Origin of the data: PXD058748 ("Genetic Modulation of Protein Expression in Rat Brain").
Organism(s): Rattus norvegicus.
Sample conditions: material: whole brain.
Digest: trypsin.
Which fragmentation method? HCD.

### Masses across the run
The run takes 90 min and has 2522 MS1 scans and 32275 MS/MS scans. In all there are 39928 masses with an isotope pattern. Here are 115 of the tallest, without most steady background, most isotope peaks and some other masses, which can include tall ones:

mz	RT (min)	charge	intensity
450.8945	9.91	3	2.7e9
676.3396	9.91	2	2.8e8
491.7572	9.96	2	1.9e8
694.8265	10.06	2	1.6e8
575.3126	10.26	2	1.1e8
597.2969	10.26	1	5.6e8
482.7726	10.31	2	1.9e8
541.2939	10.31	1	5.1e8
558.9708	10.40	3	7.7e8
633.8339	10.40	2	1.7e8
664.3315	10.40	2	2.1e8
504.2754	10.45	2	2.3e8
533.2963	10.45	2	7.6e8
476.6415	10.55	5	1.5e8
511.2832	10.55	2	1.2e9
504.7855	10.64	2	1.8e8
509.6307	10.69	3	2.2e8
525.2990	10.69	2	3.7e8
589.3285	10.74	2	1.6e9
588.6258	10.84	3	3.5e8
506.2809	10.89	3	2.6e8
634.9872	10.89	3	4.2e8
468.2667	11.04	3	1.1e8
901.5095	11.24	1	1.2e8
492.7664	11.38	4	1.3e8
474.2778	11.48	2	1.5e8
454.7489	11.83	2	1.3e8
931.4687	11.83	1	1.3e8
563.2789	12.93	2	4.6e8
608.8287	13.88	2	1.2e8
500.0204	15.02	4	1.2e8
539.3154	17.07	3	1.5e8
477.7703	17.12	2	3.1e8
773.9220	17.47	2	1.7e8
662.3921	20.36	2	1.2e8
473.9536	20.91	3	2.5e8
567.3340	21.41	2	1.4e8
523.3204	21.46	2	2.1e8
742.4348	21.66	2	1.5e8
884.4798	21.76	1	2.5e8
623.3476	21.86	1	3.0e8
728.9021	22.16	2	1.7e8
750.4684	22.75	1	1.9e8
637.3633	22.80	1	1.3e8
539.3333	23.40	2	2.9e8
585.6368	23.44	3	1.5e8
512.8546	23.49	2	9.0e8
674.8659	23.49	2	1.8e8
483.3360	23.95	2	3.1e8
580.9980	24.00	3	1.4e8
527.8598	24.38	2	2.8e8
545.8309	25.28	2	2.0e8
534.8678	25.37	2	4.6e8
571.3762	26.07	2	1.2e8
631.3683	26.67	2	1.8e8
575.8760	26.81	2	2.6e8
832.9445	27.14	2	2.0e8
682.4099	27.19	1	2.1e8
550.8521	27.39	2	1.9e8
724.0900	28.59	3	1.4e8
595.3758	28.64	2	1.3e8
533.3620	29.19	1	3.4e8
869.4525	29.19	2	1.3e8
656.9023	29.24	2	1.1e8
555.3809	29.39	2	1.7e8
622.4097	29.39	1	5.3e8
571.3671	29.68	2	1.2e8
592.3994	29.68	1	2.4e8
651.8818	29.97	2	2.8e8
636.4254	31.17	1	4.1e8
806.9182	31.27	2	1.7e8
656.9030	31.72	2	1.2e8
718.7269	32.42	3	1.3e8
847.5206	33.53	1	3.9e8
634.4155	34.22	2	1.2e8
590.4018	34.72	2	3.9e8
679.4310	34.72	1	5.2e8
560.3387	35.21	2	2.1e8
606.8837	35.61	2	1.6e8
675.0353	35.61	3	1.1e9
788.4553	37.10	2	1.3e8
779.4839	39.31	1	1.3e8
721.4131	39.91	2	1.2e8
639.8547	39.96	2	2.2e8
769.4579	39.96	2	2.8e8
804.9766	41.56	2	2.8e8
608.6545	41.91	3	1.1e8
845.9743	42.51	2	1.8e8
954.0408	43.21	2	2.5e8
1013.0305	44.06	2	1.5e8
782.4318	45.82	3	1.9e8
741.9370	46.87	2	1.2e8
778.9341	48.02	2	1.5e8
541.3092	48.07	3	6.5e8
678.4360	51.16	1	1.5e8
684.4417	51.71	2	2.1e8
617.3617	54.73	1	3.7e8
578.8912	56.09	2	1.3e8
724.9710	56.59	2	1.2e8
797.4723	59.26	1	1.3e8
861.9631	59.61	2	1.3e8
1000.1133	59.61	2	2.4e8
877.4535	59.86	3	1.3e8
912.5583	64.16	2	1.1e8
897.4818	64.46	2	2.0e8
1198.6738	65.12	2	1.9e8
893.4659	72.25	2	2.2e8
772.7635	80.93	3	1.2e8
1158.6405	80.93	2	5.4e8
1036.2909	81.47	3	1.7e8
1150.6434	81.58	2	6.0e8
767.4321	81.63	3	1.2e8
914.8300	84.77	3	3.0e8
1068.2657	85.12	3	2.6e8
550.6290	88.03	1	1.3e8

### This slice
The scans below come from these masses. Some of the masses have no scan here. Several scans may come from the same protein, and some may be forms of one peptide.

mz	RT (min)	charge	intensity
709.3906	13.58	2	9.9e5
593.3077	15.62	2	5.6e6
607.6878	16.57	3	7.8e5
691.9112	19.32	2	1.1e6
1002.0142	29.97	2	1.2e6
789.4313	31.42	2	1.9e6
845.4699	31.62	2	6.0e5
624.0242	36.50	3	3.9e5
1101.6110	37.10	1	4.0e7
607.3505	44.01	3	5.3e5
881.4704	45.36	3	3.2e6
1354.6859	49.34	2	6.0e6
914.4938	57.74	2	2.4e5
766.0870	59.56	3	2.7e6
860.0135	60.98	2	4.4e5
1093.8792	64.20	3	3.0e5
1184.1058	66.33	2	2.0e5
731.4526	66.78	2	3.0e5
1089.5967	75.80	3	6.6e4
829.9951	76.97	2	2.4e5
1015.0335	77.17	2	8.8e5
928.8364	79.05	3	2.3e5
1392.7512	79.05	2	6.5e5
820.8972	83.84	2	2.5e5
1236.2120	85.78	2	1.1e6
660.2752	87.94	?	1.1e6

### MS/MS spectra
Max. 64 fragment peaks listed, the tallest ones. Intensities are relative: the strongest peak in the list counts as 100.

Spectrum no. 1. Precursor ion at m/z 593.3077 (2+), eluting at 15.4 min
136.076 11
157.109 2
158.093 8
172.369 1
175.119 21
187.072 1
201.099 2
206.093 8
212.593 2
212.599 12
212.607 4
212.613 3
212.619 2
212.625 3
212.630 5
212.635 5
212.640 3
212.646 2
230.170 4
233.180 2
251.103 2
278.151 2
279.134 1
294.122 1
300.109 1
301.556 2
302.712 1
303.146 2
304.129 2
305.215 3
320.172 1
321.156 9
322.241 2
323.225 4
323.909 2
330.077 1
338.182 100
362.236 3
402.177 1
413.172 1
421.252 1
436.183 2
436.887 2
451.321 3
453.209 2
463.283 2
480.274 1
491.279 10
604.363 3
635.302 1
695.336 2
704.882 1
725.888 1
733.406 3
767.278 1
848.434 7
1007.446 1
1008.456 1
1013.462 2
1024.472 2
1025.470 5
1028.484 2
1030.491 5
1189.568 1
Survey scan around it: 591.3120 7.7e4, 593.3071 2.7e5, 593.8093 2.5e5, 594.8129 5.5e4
Best candidate: [+304.2071]-GEIEDYR
Confidence: 95%
Also possible: none in contention
Protein: Polyribonucleotide nucleotidyltransferase 1, mitochondrial (Pnpt1, G3V6G7)
Identified fragments: {"y1": 175.12, "y2": 338.18, "y3": 453.21, "y5": 695.34, "b1": 362.24, "b2": 491.28, "b3": 604.36, "b4": 733.41, "b5": 848.43, "y1-H2O": 157.11, "y1-NH3": 158.09, "y2-H2O": 320.17, "y2-NH3": 321.16, "y3-NH3": 436.18, "a2": 463.28, "Imm-Y": 136.08, "whole tag": 305.22}

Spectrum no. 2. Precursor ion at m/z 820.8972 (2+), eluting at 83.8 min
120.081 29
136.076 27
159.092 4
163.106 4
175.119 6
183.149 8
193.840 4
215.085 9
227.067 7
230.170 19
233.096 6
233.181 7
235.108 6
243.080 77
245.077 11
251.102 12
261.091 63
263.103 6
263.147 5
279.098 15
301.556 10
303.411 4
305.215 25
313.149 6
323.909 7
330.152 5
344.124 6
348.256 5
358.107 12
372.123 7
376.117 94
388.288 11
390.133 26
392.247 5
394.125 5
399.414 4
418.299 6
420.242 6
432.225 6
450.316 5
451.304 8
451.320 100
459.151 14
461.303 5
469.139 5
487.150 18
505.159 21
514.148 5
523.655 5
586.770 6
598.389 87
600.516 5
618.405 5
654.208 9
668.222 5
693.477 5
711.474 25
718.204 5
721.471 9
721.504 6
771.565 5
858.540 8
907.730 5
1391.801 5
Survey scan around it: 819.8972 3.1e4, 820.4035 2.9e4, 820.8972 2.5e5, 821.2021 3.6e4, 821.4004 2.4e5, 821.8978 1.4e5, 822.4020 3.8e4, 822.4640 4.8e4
Best candidate: [+42.0106]-SMEDYDFLFK[+304.2071]
Confidence: 99%
Also possible: none in contention
Protein: Ras-related protein Rab-30 (Rab30, A6I665)
Identified fragments: {"y1": 451.32, "y2": 598.39, "y3": 711.47, "y4": 858.54, "b2": 261.09, "b3": 390.13, "b4": 505.16, "b5": 668.22, "b2-H2O": 243.08, "b3-H2O": 372.12, "b4-H2O": 487.15, "a2": 233.10, "int ED-H2O": 227.07, "int DF-CO": 235.11, "int ED": 245.08, "int DY-CO": 251.10, "int DF": 263.10, "int DY": 279.10, "int MED-H2O": 358.11, "int MED": 376.12, "int DYD": 394.13, "Imm-F": 120.08, "Imm-Y": 136.08, "whole tag": 305.22}

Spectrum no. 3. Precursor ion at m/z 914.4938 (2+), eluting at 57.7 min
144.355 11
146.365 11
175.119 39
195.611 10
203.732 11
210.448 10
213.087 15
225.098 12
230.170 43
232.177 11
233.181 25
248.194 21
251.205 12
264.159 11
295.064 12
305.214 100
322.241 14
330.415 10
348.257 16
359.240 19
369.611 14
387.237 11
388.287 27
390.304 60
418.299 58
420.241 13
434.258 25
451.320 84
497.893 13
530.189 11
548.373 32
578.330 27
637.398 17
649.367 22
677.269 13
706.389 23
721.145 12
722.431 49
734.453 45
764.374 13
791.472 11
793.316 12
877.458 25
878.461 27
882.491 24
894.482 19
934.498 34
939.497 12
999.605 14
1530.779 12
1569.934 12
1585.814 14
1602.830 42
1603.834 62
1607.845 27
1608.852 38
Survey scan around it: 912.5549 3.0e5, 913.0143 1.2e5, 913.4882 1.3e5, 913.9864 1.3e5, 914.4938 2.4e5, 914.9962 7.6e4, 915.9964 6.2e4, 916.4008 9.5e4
Best candidate: [+304.2071]-LC[+57.0215]AGLDC[+57.0215]PWK[+304.2071]
Confidence: 99%
Also possible: none in contention
Protein: FAT atypical cadherin 1 (Fat1, A0A8I6AQL3)
Identified fragments: {"y1": 451.32, "y2": 637.40, "y3": 734.45, "y4": 894.48, "b1": 418.30, "b2": 578.33, "b3": 649.37, "b4": 706.39, "b6": 934.50, "y4-NH3": 877.46, "a1": 390.30, "whole tag": 305.21, "y4-NH3 isotope": 878.46}

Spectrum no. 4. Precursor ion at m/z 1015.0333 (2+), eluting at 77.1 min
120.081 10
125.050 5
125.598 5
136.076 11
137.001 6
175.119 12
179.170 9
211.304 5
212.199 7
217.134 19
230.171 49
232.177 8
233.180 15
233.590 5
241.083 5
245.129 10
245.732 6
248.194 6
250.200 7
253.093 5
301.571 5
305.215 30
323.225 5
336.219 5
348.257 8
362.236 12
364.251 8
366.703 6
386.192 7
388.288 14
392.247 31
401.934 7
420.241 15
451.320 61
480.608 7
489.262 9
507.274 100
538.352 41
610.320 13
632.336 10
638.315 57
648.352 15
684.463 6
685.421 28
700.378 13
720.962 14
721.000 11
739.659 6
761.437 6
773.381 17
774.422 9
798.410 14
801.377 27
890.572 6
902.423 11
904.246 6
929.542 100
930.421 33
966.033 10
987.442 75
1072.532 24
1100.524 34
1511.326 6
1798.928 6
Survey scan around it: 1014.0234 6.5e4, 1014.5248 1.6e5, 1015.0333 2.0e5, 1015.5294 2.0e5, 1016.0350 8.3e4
Best candidate: [+304.2071]-SDMYEGLPFFSK[+304.2071]
Confidence: 99%
Also possible: none in contention
Protein: Calcium-independent phospholipase A2-gamma (Pnpla8, D3ZRC4)
Identified fragments: {"y1": 451.32, "y2": 538.35, "y3": 685.42, "y5": 929.54, "b1": 392.25, "b2": 507.27, "b3": 638.32, "b4": 801.38, "b5": 930.42, "b6": 987.44, "b7": 1100.52, "b2-H2O": 489.26, "a1": 364.25, "a3": 610.32, "a4": 773.38, "a5": 902.42, "a7": 1072.53, "int PF-CO": 217.13, "int PF": 245.13, "Imm-F": 120.08, "Imm-Y": 136.08, "whole tag": 305.22}

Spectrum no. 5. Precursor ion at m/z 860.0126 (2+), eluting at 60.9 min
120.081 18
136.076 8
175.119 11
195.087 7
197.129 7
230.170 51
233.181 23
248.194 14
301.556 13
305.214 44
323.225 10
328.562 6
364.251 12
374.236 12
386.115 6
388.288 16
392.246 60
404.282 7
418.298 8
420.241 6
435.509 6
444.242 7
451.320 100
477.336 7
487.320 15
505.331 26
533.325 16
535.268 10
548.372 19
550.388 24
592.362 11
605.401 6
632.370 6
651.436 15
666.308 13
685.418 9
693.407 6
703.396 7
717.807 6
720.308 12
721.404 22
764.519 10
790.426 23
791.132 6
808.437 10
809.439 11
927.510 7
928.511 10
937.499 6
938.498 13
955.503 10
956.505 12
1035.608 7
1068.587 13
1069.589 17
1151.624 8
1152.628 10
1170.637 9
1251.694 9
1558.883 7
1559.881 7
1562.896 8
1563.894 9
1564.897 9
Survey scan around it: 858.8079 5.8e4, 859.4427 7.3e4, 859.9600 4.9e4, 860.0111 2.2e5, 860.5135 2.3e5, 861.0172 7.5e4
Best candidate: [+304.2071]-SISESFLTVK[+304.2071]
Confidence: 99%
Also possible: none in contention
Protein: protein-serine/threonine phosphatase (Ssh2, A0ABK0L091)
Identified fragments: {"y1": 451.32, "y2": 550.39, "y3": 651.44, "y4": 764.52, "b1": 392.25, "b2": 505.33, "b3": 592.36, "b4": 721.40, "b5": 808.44, "b6": 955.50, "b7": 1068.59, "b2-H2O": 487.32, "b4-H2O": 703.40, "b5-H2O": 790.43, "b6-H2O": 937.50, "b8-H2O": 1151.62, "a1": 364.25, "a2": 477.34, "a4": 693.41, "a6": 927.51, "Imm-F": 120.08, "whole tag": 305.21, "b7 isotope": 1069.59, "b8-H2O isotope": 1152.63}

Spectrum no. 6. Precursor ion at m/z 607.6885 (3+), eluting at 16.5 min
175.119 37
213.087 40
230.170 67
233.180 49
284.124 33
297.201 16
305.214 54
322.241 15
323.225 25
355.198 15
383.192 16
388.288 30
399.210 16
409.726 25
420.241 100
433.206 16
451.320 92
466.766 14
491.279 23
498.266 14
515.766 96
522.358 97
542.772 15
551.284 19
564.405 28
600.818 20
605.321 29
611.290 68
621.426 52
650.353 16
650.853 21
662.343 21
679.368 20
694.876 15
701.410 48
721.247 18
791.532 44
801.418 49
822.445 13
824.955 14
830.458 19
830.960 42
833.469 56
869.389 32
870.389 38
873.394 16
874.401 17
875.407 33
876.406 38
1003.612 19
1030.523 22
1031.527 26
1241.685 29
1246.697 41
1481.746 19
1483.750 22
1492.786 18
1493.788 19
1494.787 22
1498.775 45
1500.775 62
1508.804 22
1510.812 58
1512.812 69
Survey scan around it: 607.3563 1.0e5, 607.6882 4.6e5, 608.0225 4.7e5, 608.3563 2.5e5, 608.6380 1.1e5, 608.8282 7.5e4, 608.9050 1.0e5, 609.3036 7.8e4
Best candidate: [+304.2071]-DANGRPDAVVAK[+304.2071]
Confidence: 99%
Also possible: none in contention
Protein: Ubiquitin carboxyl-terminal hydrolase 4 (Usp4, B2GUZ1)
Identified fragments: {"y1": 451.32, "y2": 522.36, "y3": 621.43, "y5": 791.53, "y7": 1003.61, "y11++": 701.41, "b1": 420.24, "b2": 491.28, "b3": 605.32, "b4": 662.34, "b5++": 409.73, "b7": 1030.52, "b7++": 515.77, "b8++": 551.28, "b9++": 600.82, "b10++": 650.35, "b5-NH3": 801.42, "b8-NH3++": 542.77, "int PDA": 284.12, "int PDAV": 383.19, "int ANGR": 399.21, "whole tag": 305.21, "b10++ isotope": 650.85, "b7 isotope": 1031.53}

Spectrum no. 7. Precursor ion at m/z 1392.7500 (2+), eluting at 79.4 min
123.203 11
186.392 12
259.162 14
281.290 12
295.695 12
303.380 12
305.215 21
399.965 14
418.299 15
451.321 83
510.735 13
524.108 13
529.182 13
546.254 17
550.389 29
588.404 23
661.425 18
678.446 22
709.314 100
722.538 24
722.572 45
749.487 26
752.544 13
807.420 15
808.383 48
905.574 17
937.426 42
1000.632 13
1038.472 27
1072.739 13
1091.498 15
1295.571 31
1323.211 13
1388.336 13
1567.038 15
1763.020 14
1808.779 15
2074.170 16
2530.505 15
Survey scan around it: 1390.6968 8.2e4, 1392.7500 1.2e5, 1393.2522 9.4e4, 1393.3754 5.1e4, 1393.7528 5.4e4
Best candidate: [+304.2071]-C[+57.0215]EDVETAEGVALTVTGVAQVK[+304.2071]
Confidence: 99%
Also possible: none in contention
Protein: Flotillin-2 (Flot2, Q9Z2S9)
Identified fragments: {"y1": 451.32, "y2": 550.39, "y3": 678.45, "y4": 749.49, "y6": 905.57, "b3": 709.31, "b4": 808.38, "b5": 937.43, "b6": 1038.47, "b9": 1295.57, "y3-NH3": 661.43, "b7-H2O": 1091.50, "whole tag": 305.22}

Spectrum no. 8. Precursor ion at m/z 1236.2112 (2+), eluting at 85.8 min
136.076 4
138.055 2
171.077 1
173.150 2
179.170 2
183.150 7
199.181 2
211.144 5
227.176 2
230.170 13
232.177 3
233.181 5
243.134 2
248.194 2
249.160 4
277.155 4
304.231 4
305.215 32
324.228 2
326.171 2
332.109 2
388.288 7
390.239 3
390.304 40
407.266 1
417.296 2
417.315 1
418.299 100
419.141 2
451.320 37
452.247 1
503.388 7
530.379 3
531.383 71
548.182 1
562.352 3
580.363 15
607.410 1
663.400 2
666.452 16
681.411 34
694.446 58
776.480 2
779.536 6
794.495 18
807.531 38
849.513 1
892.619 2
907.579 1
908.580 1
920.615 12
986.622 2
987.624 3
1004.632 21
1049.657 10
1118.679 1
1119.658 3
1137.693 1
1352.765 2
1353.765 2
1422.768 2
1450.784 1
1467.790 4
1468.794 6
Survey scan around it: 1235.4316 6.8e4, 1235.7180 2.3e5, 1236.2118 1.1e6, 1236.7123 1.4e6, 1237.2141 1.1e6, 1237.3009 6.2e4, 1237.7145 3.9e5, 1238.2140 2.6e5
Best candidate: [+304.2071]-LLYLLESTDDPIITEK[+304.2071]
Confidence: 99%
Also possible: none in contention
Protein: Armadillo repeat-containing protein 10 (Armc10, B1WBW4)
Identified fragments: {"y1": 451.32, "y2": 580.36, "y3": 681.41, "y4": 794.50, "y5": 907.58, "y6": 1004.63, "y7": 1119.66, "y10": 1422.77, "b1": 418.30, "b2": 531.38, "b3": 694.45, "b4": 807.53, "b5": 920.62, "b6": 1049.66, "b9": 1352.77, "b10": 1467.79, "y2-H2O": 562.35, "y3-H2O": 663.40, "y4-H2O": 776.48, "y6-H2O": 986.62, "b7-H2O": 1118.68, "a1": 390.30, "a2": 503.39, "a3": 666.45, "a4": 779.54, "a5": 892.62, "int PI-CO": 183.15, "int LL-CO": 199.18, "int PI": 211.14, "int LL": 227.18, "int LE": 243.13, "int LY-CO": 249.16, "int LY": 277.16, "int PII": 324.23, "int DPI": 326.17, "int TDD": 332.11, "int LYL": 390.24, "int STDD": 419.14, "Imm-Y": 136.08, "whole tag": 305.22, "y5 isotope": 908.58, "b9 isotope": 1353.77, "b10 isotope": 1468.79}

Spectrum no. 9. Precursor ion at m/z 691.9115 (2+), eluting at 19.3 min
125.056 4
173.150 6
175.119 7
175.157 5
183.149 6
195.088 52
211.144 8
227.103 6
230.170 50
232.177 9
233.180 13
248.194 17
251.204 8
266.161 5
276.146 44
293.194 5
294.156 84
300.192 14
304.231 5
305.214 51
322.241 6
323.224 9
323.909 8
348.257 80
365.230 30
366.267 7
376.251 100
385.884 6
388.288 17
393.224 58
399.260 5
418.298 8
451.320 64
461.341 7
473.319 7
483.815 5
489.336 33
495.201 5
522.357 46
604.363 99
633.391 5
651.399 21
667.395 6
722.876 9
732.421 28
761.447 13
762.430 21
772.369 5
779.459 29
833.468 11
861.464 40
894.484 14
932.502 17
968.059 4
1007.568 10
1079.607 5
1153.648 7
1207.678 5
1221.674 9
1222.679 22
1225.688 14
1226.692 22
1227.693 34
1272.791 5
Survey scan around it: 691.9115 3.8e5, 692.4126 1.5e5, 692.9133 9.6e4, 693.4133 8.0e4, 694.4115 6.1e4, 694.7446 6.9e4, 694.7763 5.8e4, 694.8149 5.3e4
Best candidate: [+304.2071]-ALDQEAK[+304.2071]
Confidence: 90%
Also possible: none in contention
Protein: Rho guanine nucleotide exchange factor 28 (Arhgef28, P0C6P5)
Identified fragments: {"y1": 451.32, "y2": 522.36, "y3": 651.40, "y4": 779.46, "y5": 894.48, "y6": 1007.57, "b1": 376.25, "b2": 489.34, "b3": 604.36, "b4": 732.42, "b5": 861.46, "b6": 932.50, "y3-H2O": 633.39, "y4-H2O": 761.45, "y4-NH3": 762.43, "a1": 348.26, "a2": 461.34, "a5": 833.47, "whole tag": 305.21}

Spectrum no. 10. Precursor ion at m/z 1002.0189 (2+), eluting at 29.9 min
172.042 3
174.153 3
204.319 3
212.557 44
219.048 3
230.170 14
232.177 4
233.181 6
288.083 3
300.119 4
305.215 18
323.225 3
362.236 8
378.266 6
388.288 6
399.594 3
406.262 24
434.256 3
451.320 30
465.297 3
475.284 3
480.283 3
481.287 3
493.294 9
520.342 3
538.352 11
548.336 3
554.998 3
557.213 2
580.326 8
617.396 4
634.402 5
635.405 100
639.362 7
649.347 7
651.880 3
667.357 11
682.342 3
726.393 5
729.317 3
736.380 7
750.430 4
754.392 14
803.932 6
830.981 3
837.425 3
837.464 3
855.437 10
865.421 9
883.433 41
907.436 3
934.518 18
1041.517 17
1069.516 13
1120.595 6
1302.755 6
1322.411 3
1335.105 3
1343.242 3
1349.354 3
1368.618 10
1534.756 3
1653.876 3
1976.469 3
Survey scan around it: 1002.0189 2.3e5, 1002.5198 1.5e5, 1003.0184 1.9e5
Best candidate: [+304.2071]-TSSSSEWPSDPSK[+304.2071]
Confidence: 99%
Also possible: none in contention
Protein: TIAM Rac1 associated GEF 2 (Tiam2, D3ZMS5)
Identified fragments: {"y1": 451.32, "y2": 538.35, "y3": 635.41, "y4": 750.43, "y5": 837.46, "y6": 934.52, "y7": 1120.60, "b1": 406.26, "b2": 493.29, "b3": 580.33, "b4": 667.36, "b5": 754.39, "b6": 883.43, "b7": 1069.52, "b10": 1368.62, "y2-H2O": 520.34, "y3-H2O": 617.40, "b2-H2O": 475.28, "b4-H2O": 649.35, "b5-H2O": 736.38, "b6-H2O": 865.42, "a1": 378.27, "a2": 465.30, "a4": 639.36, "a5": 726.39, "a6": 855.44, "a7": 1041.52, "int PSD": 300.12, "whole tag": 305.22}

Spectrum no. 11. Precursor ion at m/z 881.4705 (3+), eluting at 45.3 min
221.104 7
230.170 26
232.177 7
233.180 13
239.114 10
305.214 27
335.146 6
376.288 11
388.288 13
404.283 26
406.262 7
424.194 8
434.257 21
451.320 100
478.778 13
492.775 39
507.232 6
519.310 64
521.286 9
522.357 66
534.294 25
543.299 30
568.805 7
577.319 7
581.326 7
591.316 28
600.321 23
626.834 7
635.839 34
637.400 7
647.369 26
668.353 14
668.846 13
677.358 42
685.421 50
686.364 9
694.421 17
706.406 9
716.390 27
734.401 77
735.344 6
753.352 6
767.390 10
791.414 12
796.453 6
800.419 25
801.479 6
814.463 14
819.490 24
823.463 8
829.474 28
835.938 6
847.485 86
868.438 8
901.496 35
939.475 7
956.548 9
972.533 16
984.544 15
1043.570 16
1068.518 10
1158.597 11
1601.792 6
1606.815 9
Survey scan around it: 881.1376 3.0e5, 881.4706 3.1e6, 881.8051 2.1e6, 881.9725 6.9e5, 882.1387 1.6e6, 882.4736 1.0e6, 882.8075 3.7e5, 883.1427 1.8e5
Best candidate: [+304.2071]-VDQSLHTNATLDAASEYAK[+304.2071]
Confidence: 99%
Also possible: none in contention
Protein: Neurolysin, mitochondrial (Nln, P42676)
Identified fragments: {"y1": 451.32, "y2": 522.36, "y3": 685.42, "y4": 814.46, "y5": 901.50, "y6": 972.53, "y7": 1043.57, "y8": 1158.60, "b1": 404.28, "b2": 519.31, "b3": 647.37, "b4": 734.40, "b5": 847.49, "b6": 984.54, "b6++": 492.78, "b7++": 543.30, "b8++": 600.32, "b9++": 635.84, "b10++": 686.36, "b12++": 800.42, "b13++": 835.94, "y4-H2O": 796.45, "b4-H2O": 716.39, "b5-H2O": 829.47, "b7-H2O++": 534.29, "b8-H2O++": 591.32, "b9-H2O++": 626.83, "b10-H2O++": 677.36, "b12-H2O++": 791.41, "a1": 376.29, "a4": 706.41, "a5": 819.49, "a6": 956.55, "int HT-H2O": 221.10, "int HT": 239.11, "int HTNA": 424.19, "whole tag": 305.21}

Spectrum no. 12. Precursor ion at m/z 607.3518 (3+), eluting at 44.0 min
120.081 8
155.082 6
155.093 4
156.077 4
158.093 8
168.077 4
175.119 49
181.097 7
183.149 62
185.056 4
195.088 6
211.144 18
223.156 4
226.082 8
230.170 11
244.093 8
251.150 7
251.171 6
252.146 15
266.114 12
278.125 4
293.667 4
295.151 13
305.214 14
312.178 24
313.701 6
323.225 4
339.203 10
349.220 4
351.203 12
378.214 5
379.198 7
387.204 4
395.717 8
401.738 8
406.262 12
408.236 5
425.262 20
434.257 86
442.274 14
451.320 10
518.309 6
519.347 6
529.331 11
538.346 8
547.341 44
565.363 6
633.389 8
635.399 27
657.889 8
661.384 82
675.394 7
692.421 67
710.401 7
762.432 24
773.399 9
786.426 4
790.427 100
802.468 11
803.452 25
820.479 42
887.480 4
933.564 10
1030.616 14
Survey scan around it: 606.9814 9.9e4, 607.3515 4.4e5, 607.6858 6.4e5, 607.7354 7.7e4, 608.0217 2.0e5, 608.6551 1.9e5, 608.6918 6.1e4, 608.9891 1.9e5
Best candidate: [+304.2071]-ELNEPIQGPLLHR
Confidence: 99%
Also possible: none in contention
Protein: von Willebrand factor A domain-containing protein 5A (Vwa5al1, D4A1U8)
Identified fragments: {"y1": 175.12, "y2": 312.18, "y3": 425.26, "y4": 538.35, "y5": 635.40, "y6": 692.42, "y7": 820.48, "y8": 933.56, "y9": 1030.62, "b1": 434.26, "b2": 547.34, "b3": 661.38, "b4": 790.43, "b5": 887.48, "y1-NH3": 158.09, "y2-NH3": 295.15, "y3-NH3": 408.24, "y6-NH3": 675.39, "y7-NH3": 803.45, "b2-H2O": 529.33, "b4-NH3": 773.40, "a1": 406.26, "a2": 519.35, "a3": 633.39, "a4": 762.43, "int GP": 155.08, "int PI-CO": 183.15, "int PI": 211.14, "int LH-CO": 223.16, "int NE-H2O": 226.08, "int NE": 244.09, "int LH": 251.15, "int PIQ": 339.20, "whole tag": 305.21}

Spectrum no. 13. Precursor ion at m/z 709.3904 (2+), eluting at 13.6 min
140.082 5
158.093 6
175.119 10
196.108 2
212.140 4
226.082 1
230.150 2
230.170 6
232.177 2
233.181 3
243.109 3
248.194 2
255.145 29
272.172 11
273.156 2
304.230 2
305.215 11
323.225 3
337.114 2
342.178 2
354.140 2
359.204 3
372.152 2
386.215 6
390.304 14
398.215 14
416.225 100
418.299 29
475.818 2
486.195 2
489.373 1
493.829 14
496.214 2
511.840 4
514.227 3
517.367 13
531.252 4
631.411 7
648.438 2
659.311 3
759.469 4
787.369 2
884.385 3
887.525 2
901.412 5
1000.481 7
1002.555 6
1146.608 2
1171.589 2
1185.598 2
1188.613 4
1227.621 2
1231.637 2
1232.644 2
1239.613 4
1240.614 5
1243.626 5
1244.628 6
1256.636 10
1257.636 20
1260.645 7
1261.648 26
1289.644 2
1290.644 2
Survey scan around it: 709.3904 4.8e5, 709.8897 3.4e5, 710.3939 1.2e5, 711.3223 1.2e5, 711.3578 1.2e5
Best candidate: [+304.2071]-LVNQQDGSPR
Confidence: 99%
Also possible: none in contention
Protein: Contactin associated protein family member 4 (Cntnap4, A0ABK0L7V6)
Identified fragments: {"y1": 175.12, "y2": 272.17, "y3": 359.20, "y4": 416.23, "y5": 531.25, "y6": 659.31, "y7": 787.37, "y8": 901.41, "y9": 1000.48, "b1": 418.30, "b2": 517.37, "b3": 631.41, "b4": 759.47, "b5": 887.53, "b6": 1002.56, "b8": 1146.61, "y1-NH3": 158.09, "y2-NH3": 255.15, "y3-NH3": 342.18, "y4-H2O": 398.22, "y5-NH3": 514.23, "y8-NH3": 884.39, "a1": 390.30, "a2": 489.37, "int NQ": 243.11, "int QQD": 372.15, "int NQQD": 486.20, "whole tag": 305.22}

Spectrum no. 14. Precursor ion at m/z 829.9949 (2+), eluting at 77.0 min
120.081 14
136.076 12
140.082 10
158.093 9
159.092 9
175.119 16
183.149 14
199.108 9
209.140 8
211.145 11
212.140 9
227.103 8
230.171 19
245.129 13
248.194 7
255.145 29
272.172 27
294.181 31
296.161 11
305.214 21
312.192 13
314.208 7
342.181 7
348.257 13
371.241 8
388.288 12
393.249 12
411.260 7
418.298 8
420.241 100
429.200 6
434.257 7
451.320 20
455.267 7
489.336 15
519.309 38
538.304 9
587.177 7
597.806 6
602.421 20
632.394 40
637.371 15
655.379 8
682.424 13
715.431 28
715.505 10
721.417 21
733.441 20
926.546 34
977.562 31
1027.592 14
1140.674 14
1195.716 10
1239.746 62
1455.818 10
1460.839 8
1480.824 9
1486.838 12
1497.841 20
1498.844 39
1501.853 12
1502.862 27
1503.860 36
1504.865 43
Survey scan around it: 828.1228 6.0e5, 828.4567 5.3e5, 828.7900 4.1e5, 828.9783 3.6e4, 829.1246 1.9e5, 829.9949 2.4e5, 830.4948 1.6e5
Best candidate: [+304.2071]-DVLTPFPLTVPR
Confidence: 99%
Also possible: none in contention
Protein: Plexin-B1 (Plxnb1, D3ZDX5)
Identified fragments: {"y1": 175.12, "y2": 272.17, "y3": 371.24, "y6": 682.42, "y8": 926.55, "y9": 1027.59, "y10": 1140.67, "y11": 1239.75, "b1": 420.24, "b2": 519.31, "b3": 632.39, "b4": 733.44, "b6": 977.56, "y1-NH3": 158.09, "y2-NH3": 255.15, "b4-H2O": 715.43, "int PL-CO": 183.15, "int TP": 199.11, "int PL": 211.15, "int PF": 245.13, "int LTP-H2O": 294.18, "int LTP": 312.19, "int VLT": 314.21, "int PFP": 342.18, "int VLTP": 411.26, "int PFPL": 455.27, "int PFPLTV": 655.38, "Imm-F": 120.08, "whole tag": 305.21}

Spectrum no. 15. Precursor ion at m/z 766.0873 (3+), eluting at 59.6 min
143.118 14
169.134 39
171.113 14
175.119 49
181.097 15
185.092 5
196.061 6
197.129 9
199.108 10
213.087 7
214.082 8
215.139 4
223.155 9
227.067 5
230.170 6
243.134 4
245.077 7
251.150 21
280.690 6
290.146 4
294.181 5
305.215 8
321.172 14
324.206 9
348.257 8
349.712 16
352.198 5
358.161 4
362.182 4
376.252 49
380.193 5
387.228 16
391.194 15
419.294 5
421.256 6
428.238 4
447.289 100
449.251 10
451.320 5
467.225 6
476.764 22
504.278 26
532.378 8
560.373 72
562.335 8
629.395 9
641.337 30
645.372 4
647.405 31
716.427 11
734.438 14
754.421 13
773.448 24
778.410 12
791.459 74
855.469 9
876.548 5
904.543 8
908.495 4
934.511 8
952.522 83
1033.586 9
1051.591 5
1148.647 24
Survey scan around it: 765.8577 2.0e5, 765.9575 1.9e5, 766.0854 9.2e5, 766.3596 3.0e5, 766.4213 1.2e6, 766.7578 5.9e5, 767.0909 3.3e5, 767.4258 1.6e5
Best candidate: [+304.2071]-AAISSGIEDPVPTLHLTDR
Confidence: 99%
Also possible: none in contention
Protein: CCR4-NOT transcription complex, subunit 3 (Cnot3, D3ZUV9)
Identified fragments: {"y1": 175.12, "y2": 290.15, "y3": 391.19, "y4": 504.28, "y5": 641.34, "y5++": 321.17, "y6": 754.42, "y7": 855.47, "y7++": 428.24, "y8": 952.52, "y8++": 476.76, "y9": 1051.59, "y10": 1148.65, "b1": 376.25, "b2": 447.29, "b3": 560.37, "b4": 647.41, "b5": 734.44, "b6": 791.46, "b7": 904.54, "b8": 1033.59, "y8-H2O": 934.51, "b4-H2O": 629.40, "b5-H2O": 716.43, "b6-H2O": 773.45, "a1": 348.26, "a2": 419.29, "a3": 532.38, "a7": 876.55, "int GI-CO": 143.12, "int PV-CO": 169.13, "int GI": 171.11, "int PT-H2O": 181.10, "int DP-CO": 185.09, "int PV": 197.13, "int PT": 199.11, "int DP": 213.09, "int TL": 215.14, "int LH-CO": 223.16, "int ED-H2O": 227.07, "int IE": 243.13, "int ED": 245.08, "int LH": 251.15, "int PVP": 294.18, "int TLH": 352.20, "int IED": 358.16, "int PTLH": 449.25, "int HLTD": 467.23, "int PTLHL": 562.34, "int PVPTLH": 645.37, "whole tag": 305.22}

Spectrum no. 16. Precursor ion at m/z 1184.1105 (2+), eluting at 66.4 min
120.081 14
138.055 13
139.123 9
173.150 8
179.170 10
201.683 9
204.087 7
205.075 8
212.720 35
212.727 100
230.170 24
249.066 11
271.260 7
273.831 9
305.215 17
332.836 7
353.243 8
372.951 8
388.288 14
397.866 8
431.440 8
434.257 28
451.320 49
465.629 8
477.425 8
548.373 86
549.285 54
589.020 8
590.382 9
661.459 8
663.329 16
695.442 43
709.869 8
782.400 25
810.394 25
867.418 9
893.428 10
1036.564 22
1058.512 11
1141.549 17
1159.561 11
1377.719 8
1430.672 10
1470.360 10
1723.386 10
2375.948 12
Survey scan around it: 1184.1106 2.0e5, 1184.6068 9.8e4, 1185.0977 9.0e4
Best candidate: [+304.2071]-EDGGFTFTATPEDFPK[+304.2071]
Confidence: 99%
Also possible: none in contention
Protein: Transducin beta-like protein 2 (Tbl2, A6J0E6)
Identified fragments: {"y1": 451.32, "y2": 548.37, "y3": 695.44, "y6": 1036.56, "b1": 434.26, "b2": 549.29, "b4": 663.33, "b5": 810.39, "b7": 1058.51, "b8": 1159.56, "b6-H2O": 893.43, "b8-H2O": 1141.55, "a5": 782.40, "Imm-F": 120.08, "whole tag": 305.22}

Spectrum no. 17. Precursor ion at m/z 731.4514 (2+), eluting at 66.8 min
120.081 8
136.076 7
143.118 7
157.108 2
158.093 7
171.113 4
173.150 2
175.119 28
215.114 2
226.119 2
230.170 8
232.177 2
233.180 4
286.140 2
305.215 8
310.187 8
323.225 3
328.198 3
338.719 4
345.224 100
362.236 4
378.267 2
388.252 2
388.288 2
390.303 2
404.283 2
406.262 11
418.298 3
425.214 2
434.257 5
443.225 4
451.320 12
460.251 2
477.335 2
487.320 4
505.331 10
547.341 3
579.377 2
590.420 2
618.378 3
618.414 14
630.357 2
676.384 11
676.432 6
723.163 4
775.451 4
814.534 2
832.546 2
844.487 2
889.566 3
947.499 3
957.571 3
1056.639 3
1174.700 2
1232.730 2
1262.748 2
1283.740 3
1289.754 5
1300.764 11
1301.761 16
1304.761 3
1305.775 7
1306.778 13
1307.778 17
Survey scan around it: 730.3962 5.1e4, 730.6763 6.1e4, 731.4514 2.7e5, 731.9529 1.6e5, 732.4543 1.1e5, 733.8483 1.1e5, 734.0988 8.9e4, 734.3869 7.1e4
Best candidate: [+304.2071]-TVLLTGLDGIR
Confidence: 99%
Also possible: none in contention
Protein: N-myc (and STAT) interactor (Nmi, A0ABK0L347)
Identified fragments: {"y1": 175.12, "y3": 345.22, "y4": 460.25, "y6": 630.36, "y8": 844.49, "y9": 957.57, "y10": 1056.64, "b1": 406.26, "b2": 505.33, "b3": 618.41, "b5": 832.55, "b6": 889.57, "b9": 1174.70, "y1-H2O": 157.11, "y1-NH3": 158.09, "y3-NH3": 328.20, "y4-NH3": 443.23, "b2-H2O": 487.32, "b5-H2O": 814.53, "a1": 378.27, "a2": 477.34, "a3": 590.42, "int GL-CO": 143.12, "int GL": 171.11, "int GLD": 286.14, "whole tag": 305.22}

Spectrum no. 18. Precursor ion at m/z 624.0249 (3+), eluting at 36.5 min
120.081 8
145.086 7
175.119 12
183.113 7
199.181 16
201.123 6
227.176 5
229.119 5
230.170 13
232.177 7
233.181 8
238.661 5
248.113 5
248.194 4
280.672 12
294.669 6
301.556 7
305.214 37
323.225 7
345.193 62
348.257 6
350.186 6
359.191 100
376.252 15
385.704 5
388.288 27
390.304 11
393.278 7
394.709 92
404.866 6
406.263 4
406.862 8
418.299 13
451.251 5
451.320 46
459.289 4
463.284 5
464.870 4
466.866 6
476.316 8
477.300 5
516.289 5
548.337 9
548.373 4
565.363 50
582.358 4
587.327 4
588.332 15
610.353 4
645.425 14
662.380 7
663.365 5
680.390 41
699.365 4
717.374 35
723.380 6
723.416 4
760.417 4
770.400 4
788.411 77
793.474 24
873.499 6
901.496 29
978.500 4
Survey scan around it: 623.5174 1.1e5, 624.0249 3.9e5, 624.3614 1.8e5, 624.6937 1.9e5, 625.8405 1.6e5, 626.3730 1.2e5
Best candidate: [+304.2071]-GEPEALYAAVNK[+304.2071]
Confidence: 98%
Also possible: none in contention
Protein: Intersectin 2 (Itsn2, A0A8I6A8K6)
Identified fragments: {"y1": 451.32, "y2": 565.36, "b3": 588.33, "b4": 717.37, "b5": 788.41, "b6": 901.50, "y2-NH3": 548.34, "b4-H2O": 699.37, "b5-H2O": 770.40, "a2": 463.28, "a5": 760.42, "a6": 873.50, "whole tag": 305.21}

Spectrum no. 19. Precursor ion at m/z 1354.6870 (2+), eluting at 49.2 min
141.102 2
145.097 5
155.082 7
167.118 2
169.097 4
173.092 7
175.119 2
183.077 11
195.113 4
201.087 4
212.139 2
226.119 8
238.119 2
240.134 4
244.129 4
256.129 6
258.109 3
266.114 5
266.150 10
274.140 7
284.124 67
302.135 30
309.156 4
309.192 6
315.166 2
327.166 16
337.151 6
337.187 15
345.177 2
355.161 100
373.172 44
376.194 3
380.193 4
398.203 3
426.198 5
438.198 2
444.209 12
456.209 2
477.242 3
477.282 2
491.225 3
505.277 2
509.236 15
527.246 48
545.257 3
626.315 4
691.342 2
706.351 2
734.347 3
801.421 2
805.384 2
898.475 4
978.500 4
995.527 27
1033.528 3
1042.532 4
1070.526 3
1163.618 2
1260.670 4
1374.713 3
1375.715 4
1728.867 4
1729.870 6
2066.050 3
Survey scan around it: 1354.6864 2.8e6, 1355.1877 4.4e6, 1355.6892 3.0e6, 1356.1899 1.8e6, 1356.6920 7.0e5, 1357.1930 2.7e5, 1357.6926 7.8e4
Best candidate: [+42.0106]-SATAATVPPAAPAGEGGPPAPPPNLTSNR
Confidence: 99%
Also possible: none in contention
Protein: Vesicle-associated membrane protein 2 (Vamp2, P63045)
Identified fragments: {"y1": 175.12, "y3": 376.19, "y4": 477.24, "y7": 801.42, "y8": 898.48, "y9": 995.53, "y11": 1163.62, "y12": 1260.67, "y14": 1374.71, "y18": 1728.87, "b2": 201.09, "b3": 302.14, "b4": 373.17, "b5": 444.21, "b6": 545.26, "y9-NH3": 978.50, "b2-H2O": 183.08, "b3-H2O": 284.12, "b4-H2O": 355.16, "b5-H2O": 426.20, "b6-H2O": 527.25, "b7-H2O": 626.32, "a2": 173.09, "a3": 274.14, "a4": 345.18, "int PA-CO": 141.10, "int GP": 155.08, "int PP-CO": 167.12, "int PA": 169.10, "int PP": 195.11, "int PAG": 226.12, "int PAA": 240.13, "int ATA": 244.13, "int AGE": 258.11, "int PPA": 266.15, "int PPN": 309.16, "int ATAA": 315.17, "int PPAA": 337.19, "int PPAAPA": 505.28, "y14 isotope": 1375.72, "y18 isotope": 1729.87}

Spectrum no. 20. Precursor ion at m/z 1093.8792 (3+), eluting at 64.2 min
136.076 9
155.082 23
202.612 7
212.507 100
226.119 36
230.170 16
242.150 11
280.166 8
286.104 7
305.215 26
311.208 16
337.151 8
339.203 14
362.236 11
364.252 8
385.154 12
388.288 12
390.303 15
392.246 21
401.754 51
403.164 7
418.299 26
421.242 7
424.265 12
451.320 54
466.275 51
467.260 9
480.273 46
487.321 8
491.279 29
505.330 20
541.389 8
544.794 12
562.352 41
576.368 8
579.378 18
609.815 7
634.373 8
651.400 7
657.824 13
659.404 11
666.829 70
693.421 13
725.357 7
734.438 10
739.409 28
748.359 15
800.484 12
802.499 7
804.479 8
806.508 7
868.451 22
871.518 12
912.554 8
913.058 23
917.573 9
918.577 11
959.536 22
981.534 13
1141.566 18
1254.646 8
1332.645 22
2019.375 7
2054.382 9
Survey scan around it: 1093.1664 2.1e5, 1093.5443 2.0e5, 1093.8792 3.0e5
Best candidate: [+304.2071]-LSEM[+15.9949]LEEEDYPGAIQLC[+57.0215]LEC[+57.0215]QK[+304.2071]
Confidence: 90%
Also possible: none in contention
Protein: Syndetin (Vps50, F1LSG8)
Identified fragments: {"y1": 451.32, "y2": 579.38, "y3": 739.41, "y4": 868.45, "y5": 981.53, "y6": 1141.57, "y7": 1254.65, "b1": 418.30, "b2": 505.33, "b3": 634.37, "y2-NH3": 562.35, "b2-H2O": 487.32, "b6-CH4SO": 959.54, "b9-CH4SO": 1332.65, "a1": 390.30, "int PGA": 226.12, "int GAI": 242.15, "int PGAI": 339.20, "int C[+57.0215]LE-H2O": 385.15, "int C[+57.0215]LE": 403.16, "int PGAIQ": 467.26, "Imm-Y": 136.08, "whole tag": 305.22}

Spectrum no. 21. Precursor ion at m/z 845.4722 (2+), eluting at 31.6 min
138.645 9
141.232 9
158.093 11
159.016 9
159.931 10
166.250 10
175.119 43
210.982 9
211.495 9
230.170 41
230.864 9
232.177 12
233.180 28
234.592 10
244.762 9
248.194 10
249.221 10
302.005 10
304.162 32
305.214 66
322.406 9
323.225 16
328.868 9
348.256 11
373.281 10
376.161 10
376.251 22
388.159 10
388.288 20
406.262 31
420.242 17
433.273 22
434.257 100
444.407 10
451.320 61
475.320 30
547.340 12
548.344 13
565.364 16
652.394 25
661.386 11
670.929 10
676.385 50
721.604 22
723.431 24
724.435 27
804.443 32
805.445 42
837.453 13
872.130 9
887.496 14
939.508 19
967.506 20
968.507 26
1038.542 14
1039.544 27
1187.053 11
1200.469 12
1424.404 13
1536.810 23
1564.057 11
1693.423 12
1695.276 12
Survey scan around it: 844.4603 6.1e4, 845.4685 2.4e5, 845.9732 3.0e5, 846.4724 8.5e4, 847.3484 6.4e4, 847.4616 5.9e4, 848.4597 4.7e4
Best candidate: [+304.2071]-EIEQYASNK[+304.2071]
Confidence: 99%
Also possible: none in contention
Protein: Ras-related protein Rab-30 (Rab30, A6I665)
Identified fragments: {"y1": 451.32, "y2": 565.36, "y3": 652.39, "y4": 723.43, "b1": 434.26, "b2": 547.34, "b3": 676.39, "b4": 804.44, "b5": 967.51, "b6": 1038.54, "a1": 406.26, "a5": 939.51, "whole tag": 305.21}

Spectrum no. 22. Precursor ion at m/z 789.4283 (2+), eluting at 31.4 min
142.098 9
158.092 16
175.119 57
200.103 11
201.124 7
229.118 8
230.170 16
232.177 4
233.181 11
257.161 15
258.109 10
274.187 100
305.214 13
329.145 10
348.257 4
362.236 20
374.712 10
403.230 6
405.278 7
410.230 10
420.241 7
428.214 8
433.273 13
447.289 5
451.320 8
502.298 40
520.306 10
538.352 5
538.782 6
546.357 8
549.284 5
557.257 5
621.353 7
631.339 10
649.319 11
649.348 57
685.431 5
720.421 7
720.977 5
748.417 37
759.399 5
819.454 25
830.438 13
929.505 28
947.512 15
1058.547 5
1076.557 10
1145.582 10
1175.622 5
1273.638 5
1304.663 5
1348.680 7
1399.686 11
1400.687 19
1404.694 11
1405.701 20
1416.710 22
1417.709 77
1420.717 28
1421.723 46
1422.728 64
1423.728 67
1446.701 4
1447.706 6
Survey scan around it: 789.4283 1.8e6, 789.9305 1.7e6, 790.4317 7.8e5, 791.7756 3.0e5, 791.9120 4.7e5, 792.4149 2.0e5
Best candidate: [+304.2071]-ASREAGAEEVVR
Confidence: 85%
Also possible: [+304.2071]-ASREAGAEVEVR (prob. 5%)
Protein: Jade family PHD finger 2 (Jade2, A0ABK0LGP6)
Identified fragments, assuming the first: {"y1": 175.12, "y2": 274.19, "y4": 502.30, "y5": 631.34, "y7": 759.40, "y8": 830.44, "b4": 748.42, "b5": 819.45, "b7": 947.51, "b8": 1076.56, "b8++": 538.78, "b10": 1304.66, "y1-NH3": 158.09, "y2-NH3": 257.16, "y10-H2O++": 549.28, "b7-H2O": 929.51, "b8-H2O": 1058.55, "a1": 348.26, "int AGA": 200.10, "int EAG": 258.11, "int EAGA": 329.15, "whole tag": 305.21}

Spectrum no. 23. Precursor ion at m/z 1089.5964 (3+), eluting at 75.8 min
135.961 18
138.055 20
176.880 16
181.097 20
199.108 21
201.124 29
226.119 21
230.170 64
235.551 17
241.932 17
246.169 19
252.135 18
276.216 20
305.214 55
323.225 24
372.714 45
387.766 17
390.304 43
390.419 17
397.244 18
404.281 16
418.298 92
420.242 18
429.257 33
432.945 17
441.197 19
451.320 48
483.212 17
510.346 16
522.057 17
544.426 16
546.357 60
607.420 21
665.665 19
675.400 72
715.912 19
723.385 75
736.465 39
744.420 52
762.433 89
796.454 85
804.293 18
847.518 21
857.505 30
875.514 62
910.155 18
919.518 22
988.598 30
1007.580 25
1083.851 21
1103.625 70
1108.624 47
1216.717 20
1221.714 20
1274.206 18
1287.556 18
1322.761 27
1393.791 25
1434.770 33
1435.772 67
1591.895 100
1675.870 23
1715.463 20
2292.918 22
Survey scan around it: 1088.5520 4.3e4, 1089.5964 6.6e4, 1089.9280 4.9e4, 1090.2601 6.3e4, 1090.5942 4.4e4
Best candidate: [+304.2071]-IQESLIDLEGSADPTATLTAAEERK[+304.2071]
Confidence: 99%
Also possible: none in contention
Protein: Syndetin (Vps50, F1LSG8)
Identified fragments: {"y1": 451.32, "y2": 607.42, "y3": 736.47, "y6": 1007.58, "y7": 1108.62, "y8": 1221.71, "y9": 1322.76, "y10": 1393.79, "y12": 1591.90, "y12++": 796.45, "b1": 418.30, "b2": 546.36, "b3": 675.40, "b4": 762.43, "b5": 875.51, "b6": 988.60, "b7": 1103.63, "b8": 1216.72, "b13": 1675.87, "y5-NH3": 919.52, "b4-H2O": 744.42, "b5-H2O": 857.51, "a1": 390.30, "a5": 847.52, "int PT-H2O": 181.10, "int PT": 199.11, "int SL": 201.12, "whole tag": 305.21}

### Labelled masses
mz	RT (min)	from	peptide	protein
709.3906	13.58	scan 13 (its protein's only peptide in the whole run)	[+304.2071]-LVNQQDGSPR	Cntnap4 (rests on one peptide)
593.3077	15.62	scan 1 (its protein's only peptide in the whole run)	[+304.2071]-GEIEDYR	Pnpt1 (rests on one peptide)
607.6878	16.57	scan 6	[+304.2071]-DANGRPDAVVAK[+304.2071]	Usp4
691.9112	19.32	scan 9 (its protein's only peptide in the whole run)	[+304.2071]-ALDQEAK[+304.2071]	Arhgef28 (rests on one peptide)
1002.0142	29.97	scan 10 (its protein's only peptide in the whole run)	[+304.2071]-TSSSSEWPSDPSK[+304.2071]	Tiam2 (rests on one peptide)
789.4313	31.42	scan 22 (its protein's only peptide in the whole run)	[+304.2071]-ASREAGAEEVVR	Jade2 (rests on one peptide)
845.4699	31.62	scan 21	[+304.2071]-EIEQYASNK[+304.2071]	Rab30
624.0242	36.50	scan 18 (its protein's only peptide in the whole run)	[+304.2071]-GEPEALYAAVNK[+304.2071]	Itsn2 (rests on one peptide)
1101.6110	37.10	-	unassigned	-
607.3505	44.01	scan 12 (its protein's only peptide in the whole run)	[+304.2071]-ELNEPIQGPLLHR	Vwa5al1 (rests on one peptide)
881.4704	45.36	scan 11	[+304.2071]-VDQSLHTNATLDAASEYAK[+304.2071]	Nln
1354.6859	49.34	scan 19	[+42.0106]-SATAATVPPAAPAGEGGPPAPPPNLTSNR	Vamp2
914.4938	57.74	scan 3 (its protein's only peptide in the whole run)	[+304.2071]-LC[+57.0215]AGLDC[+57.0215]PWK[+304.2071]	Fat1 (rests on one peptide)
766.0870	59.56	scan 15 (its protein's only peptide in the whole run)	[+304.2071]-AAISSGIEDPVPTLHLTDR	Cnot3 (rests on one peptide)
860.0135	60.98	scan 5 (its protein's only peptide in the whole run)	[+304.2071]-SISESFLTVK[+304.2071]	Ssh2 (rests on one peptide)
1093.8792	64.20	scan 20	[+304.2071]-LSEM[+15.9949]LEEEDYPGAIQLC[+57.0215]LEC[+57.0215]QK[+304.2071]	Vps50
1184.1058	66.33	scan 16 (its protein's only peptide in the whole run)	[+304.2071]-EDGGFTFTATPEDFPK[+304.2071]	Tbl2 (rests on one peptide)
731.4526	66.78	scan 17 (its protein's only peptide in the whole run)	[+304.2071]-TVLLTGLDGIR	Nmi (rests on one peptide)
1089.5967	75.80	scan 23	[+304.2071]-IQESLIDLEGSADPTATLTAAEERK[+304.2071]	Vps50
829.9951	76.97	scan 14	[+304.2071]-DVLTPFPLTVPR	Plxnb1
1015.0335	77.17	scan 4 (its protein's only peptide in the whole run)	[+304.2071]-SDMYEGLPFFSK[+304.2071]	Pnpla8 (rests on one peptide)
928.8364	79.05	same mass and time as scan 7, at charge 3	[+304.2071]-C[+57.0215]EDVETAEGVALTVTGVAQVK[+304.2071]	Flot2
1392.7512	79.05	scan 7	[+304.2071]-C[+57.0215]EDVETAEGVALTVTGVAQVK[+304.2071]	Flot2
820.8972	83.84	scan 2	[+42.0106]-SMEDYDFLFK[+304.2071]	Rab30
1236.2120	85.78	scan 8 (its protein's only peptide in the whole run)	[+304.2071]-LLYLLESTDDPIITEK[+304.2071]	Armc10 (rests on one peptide)
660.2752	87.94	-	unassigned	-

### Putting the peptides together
- Scans 2 and 21: 2 peptides of Ras-related protein Rab-30 (Rab30, A6I665). These scans cover residues 2-11 and 106-114 of its 203 residues.
- Scans 20 and 23: 2 peptides of Syndetin (Vps50, F1LSG8). These scans cover residues 187-208 and 679-703 of its 964 residues.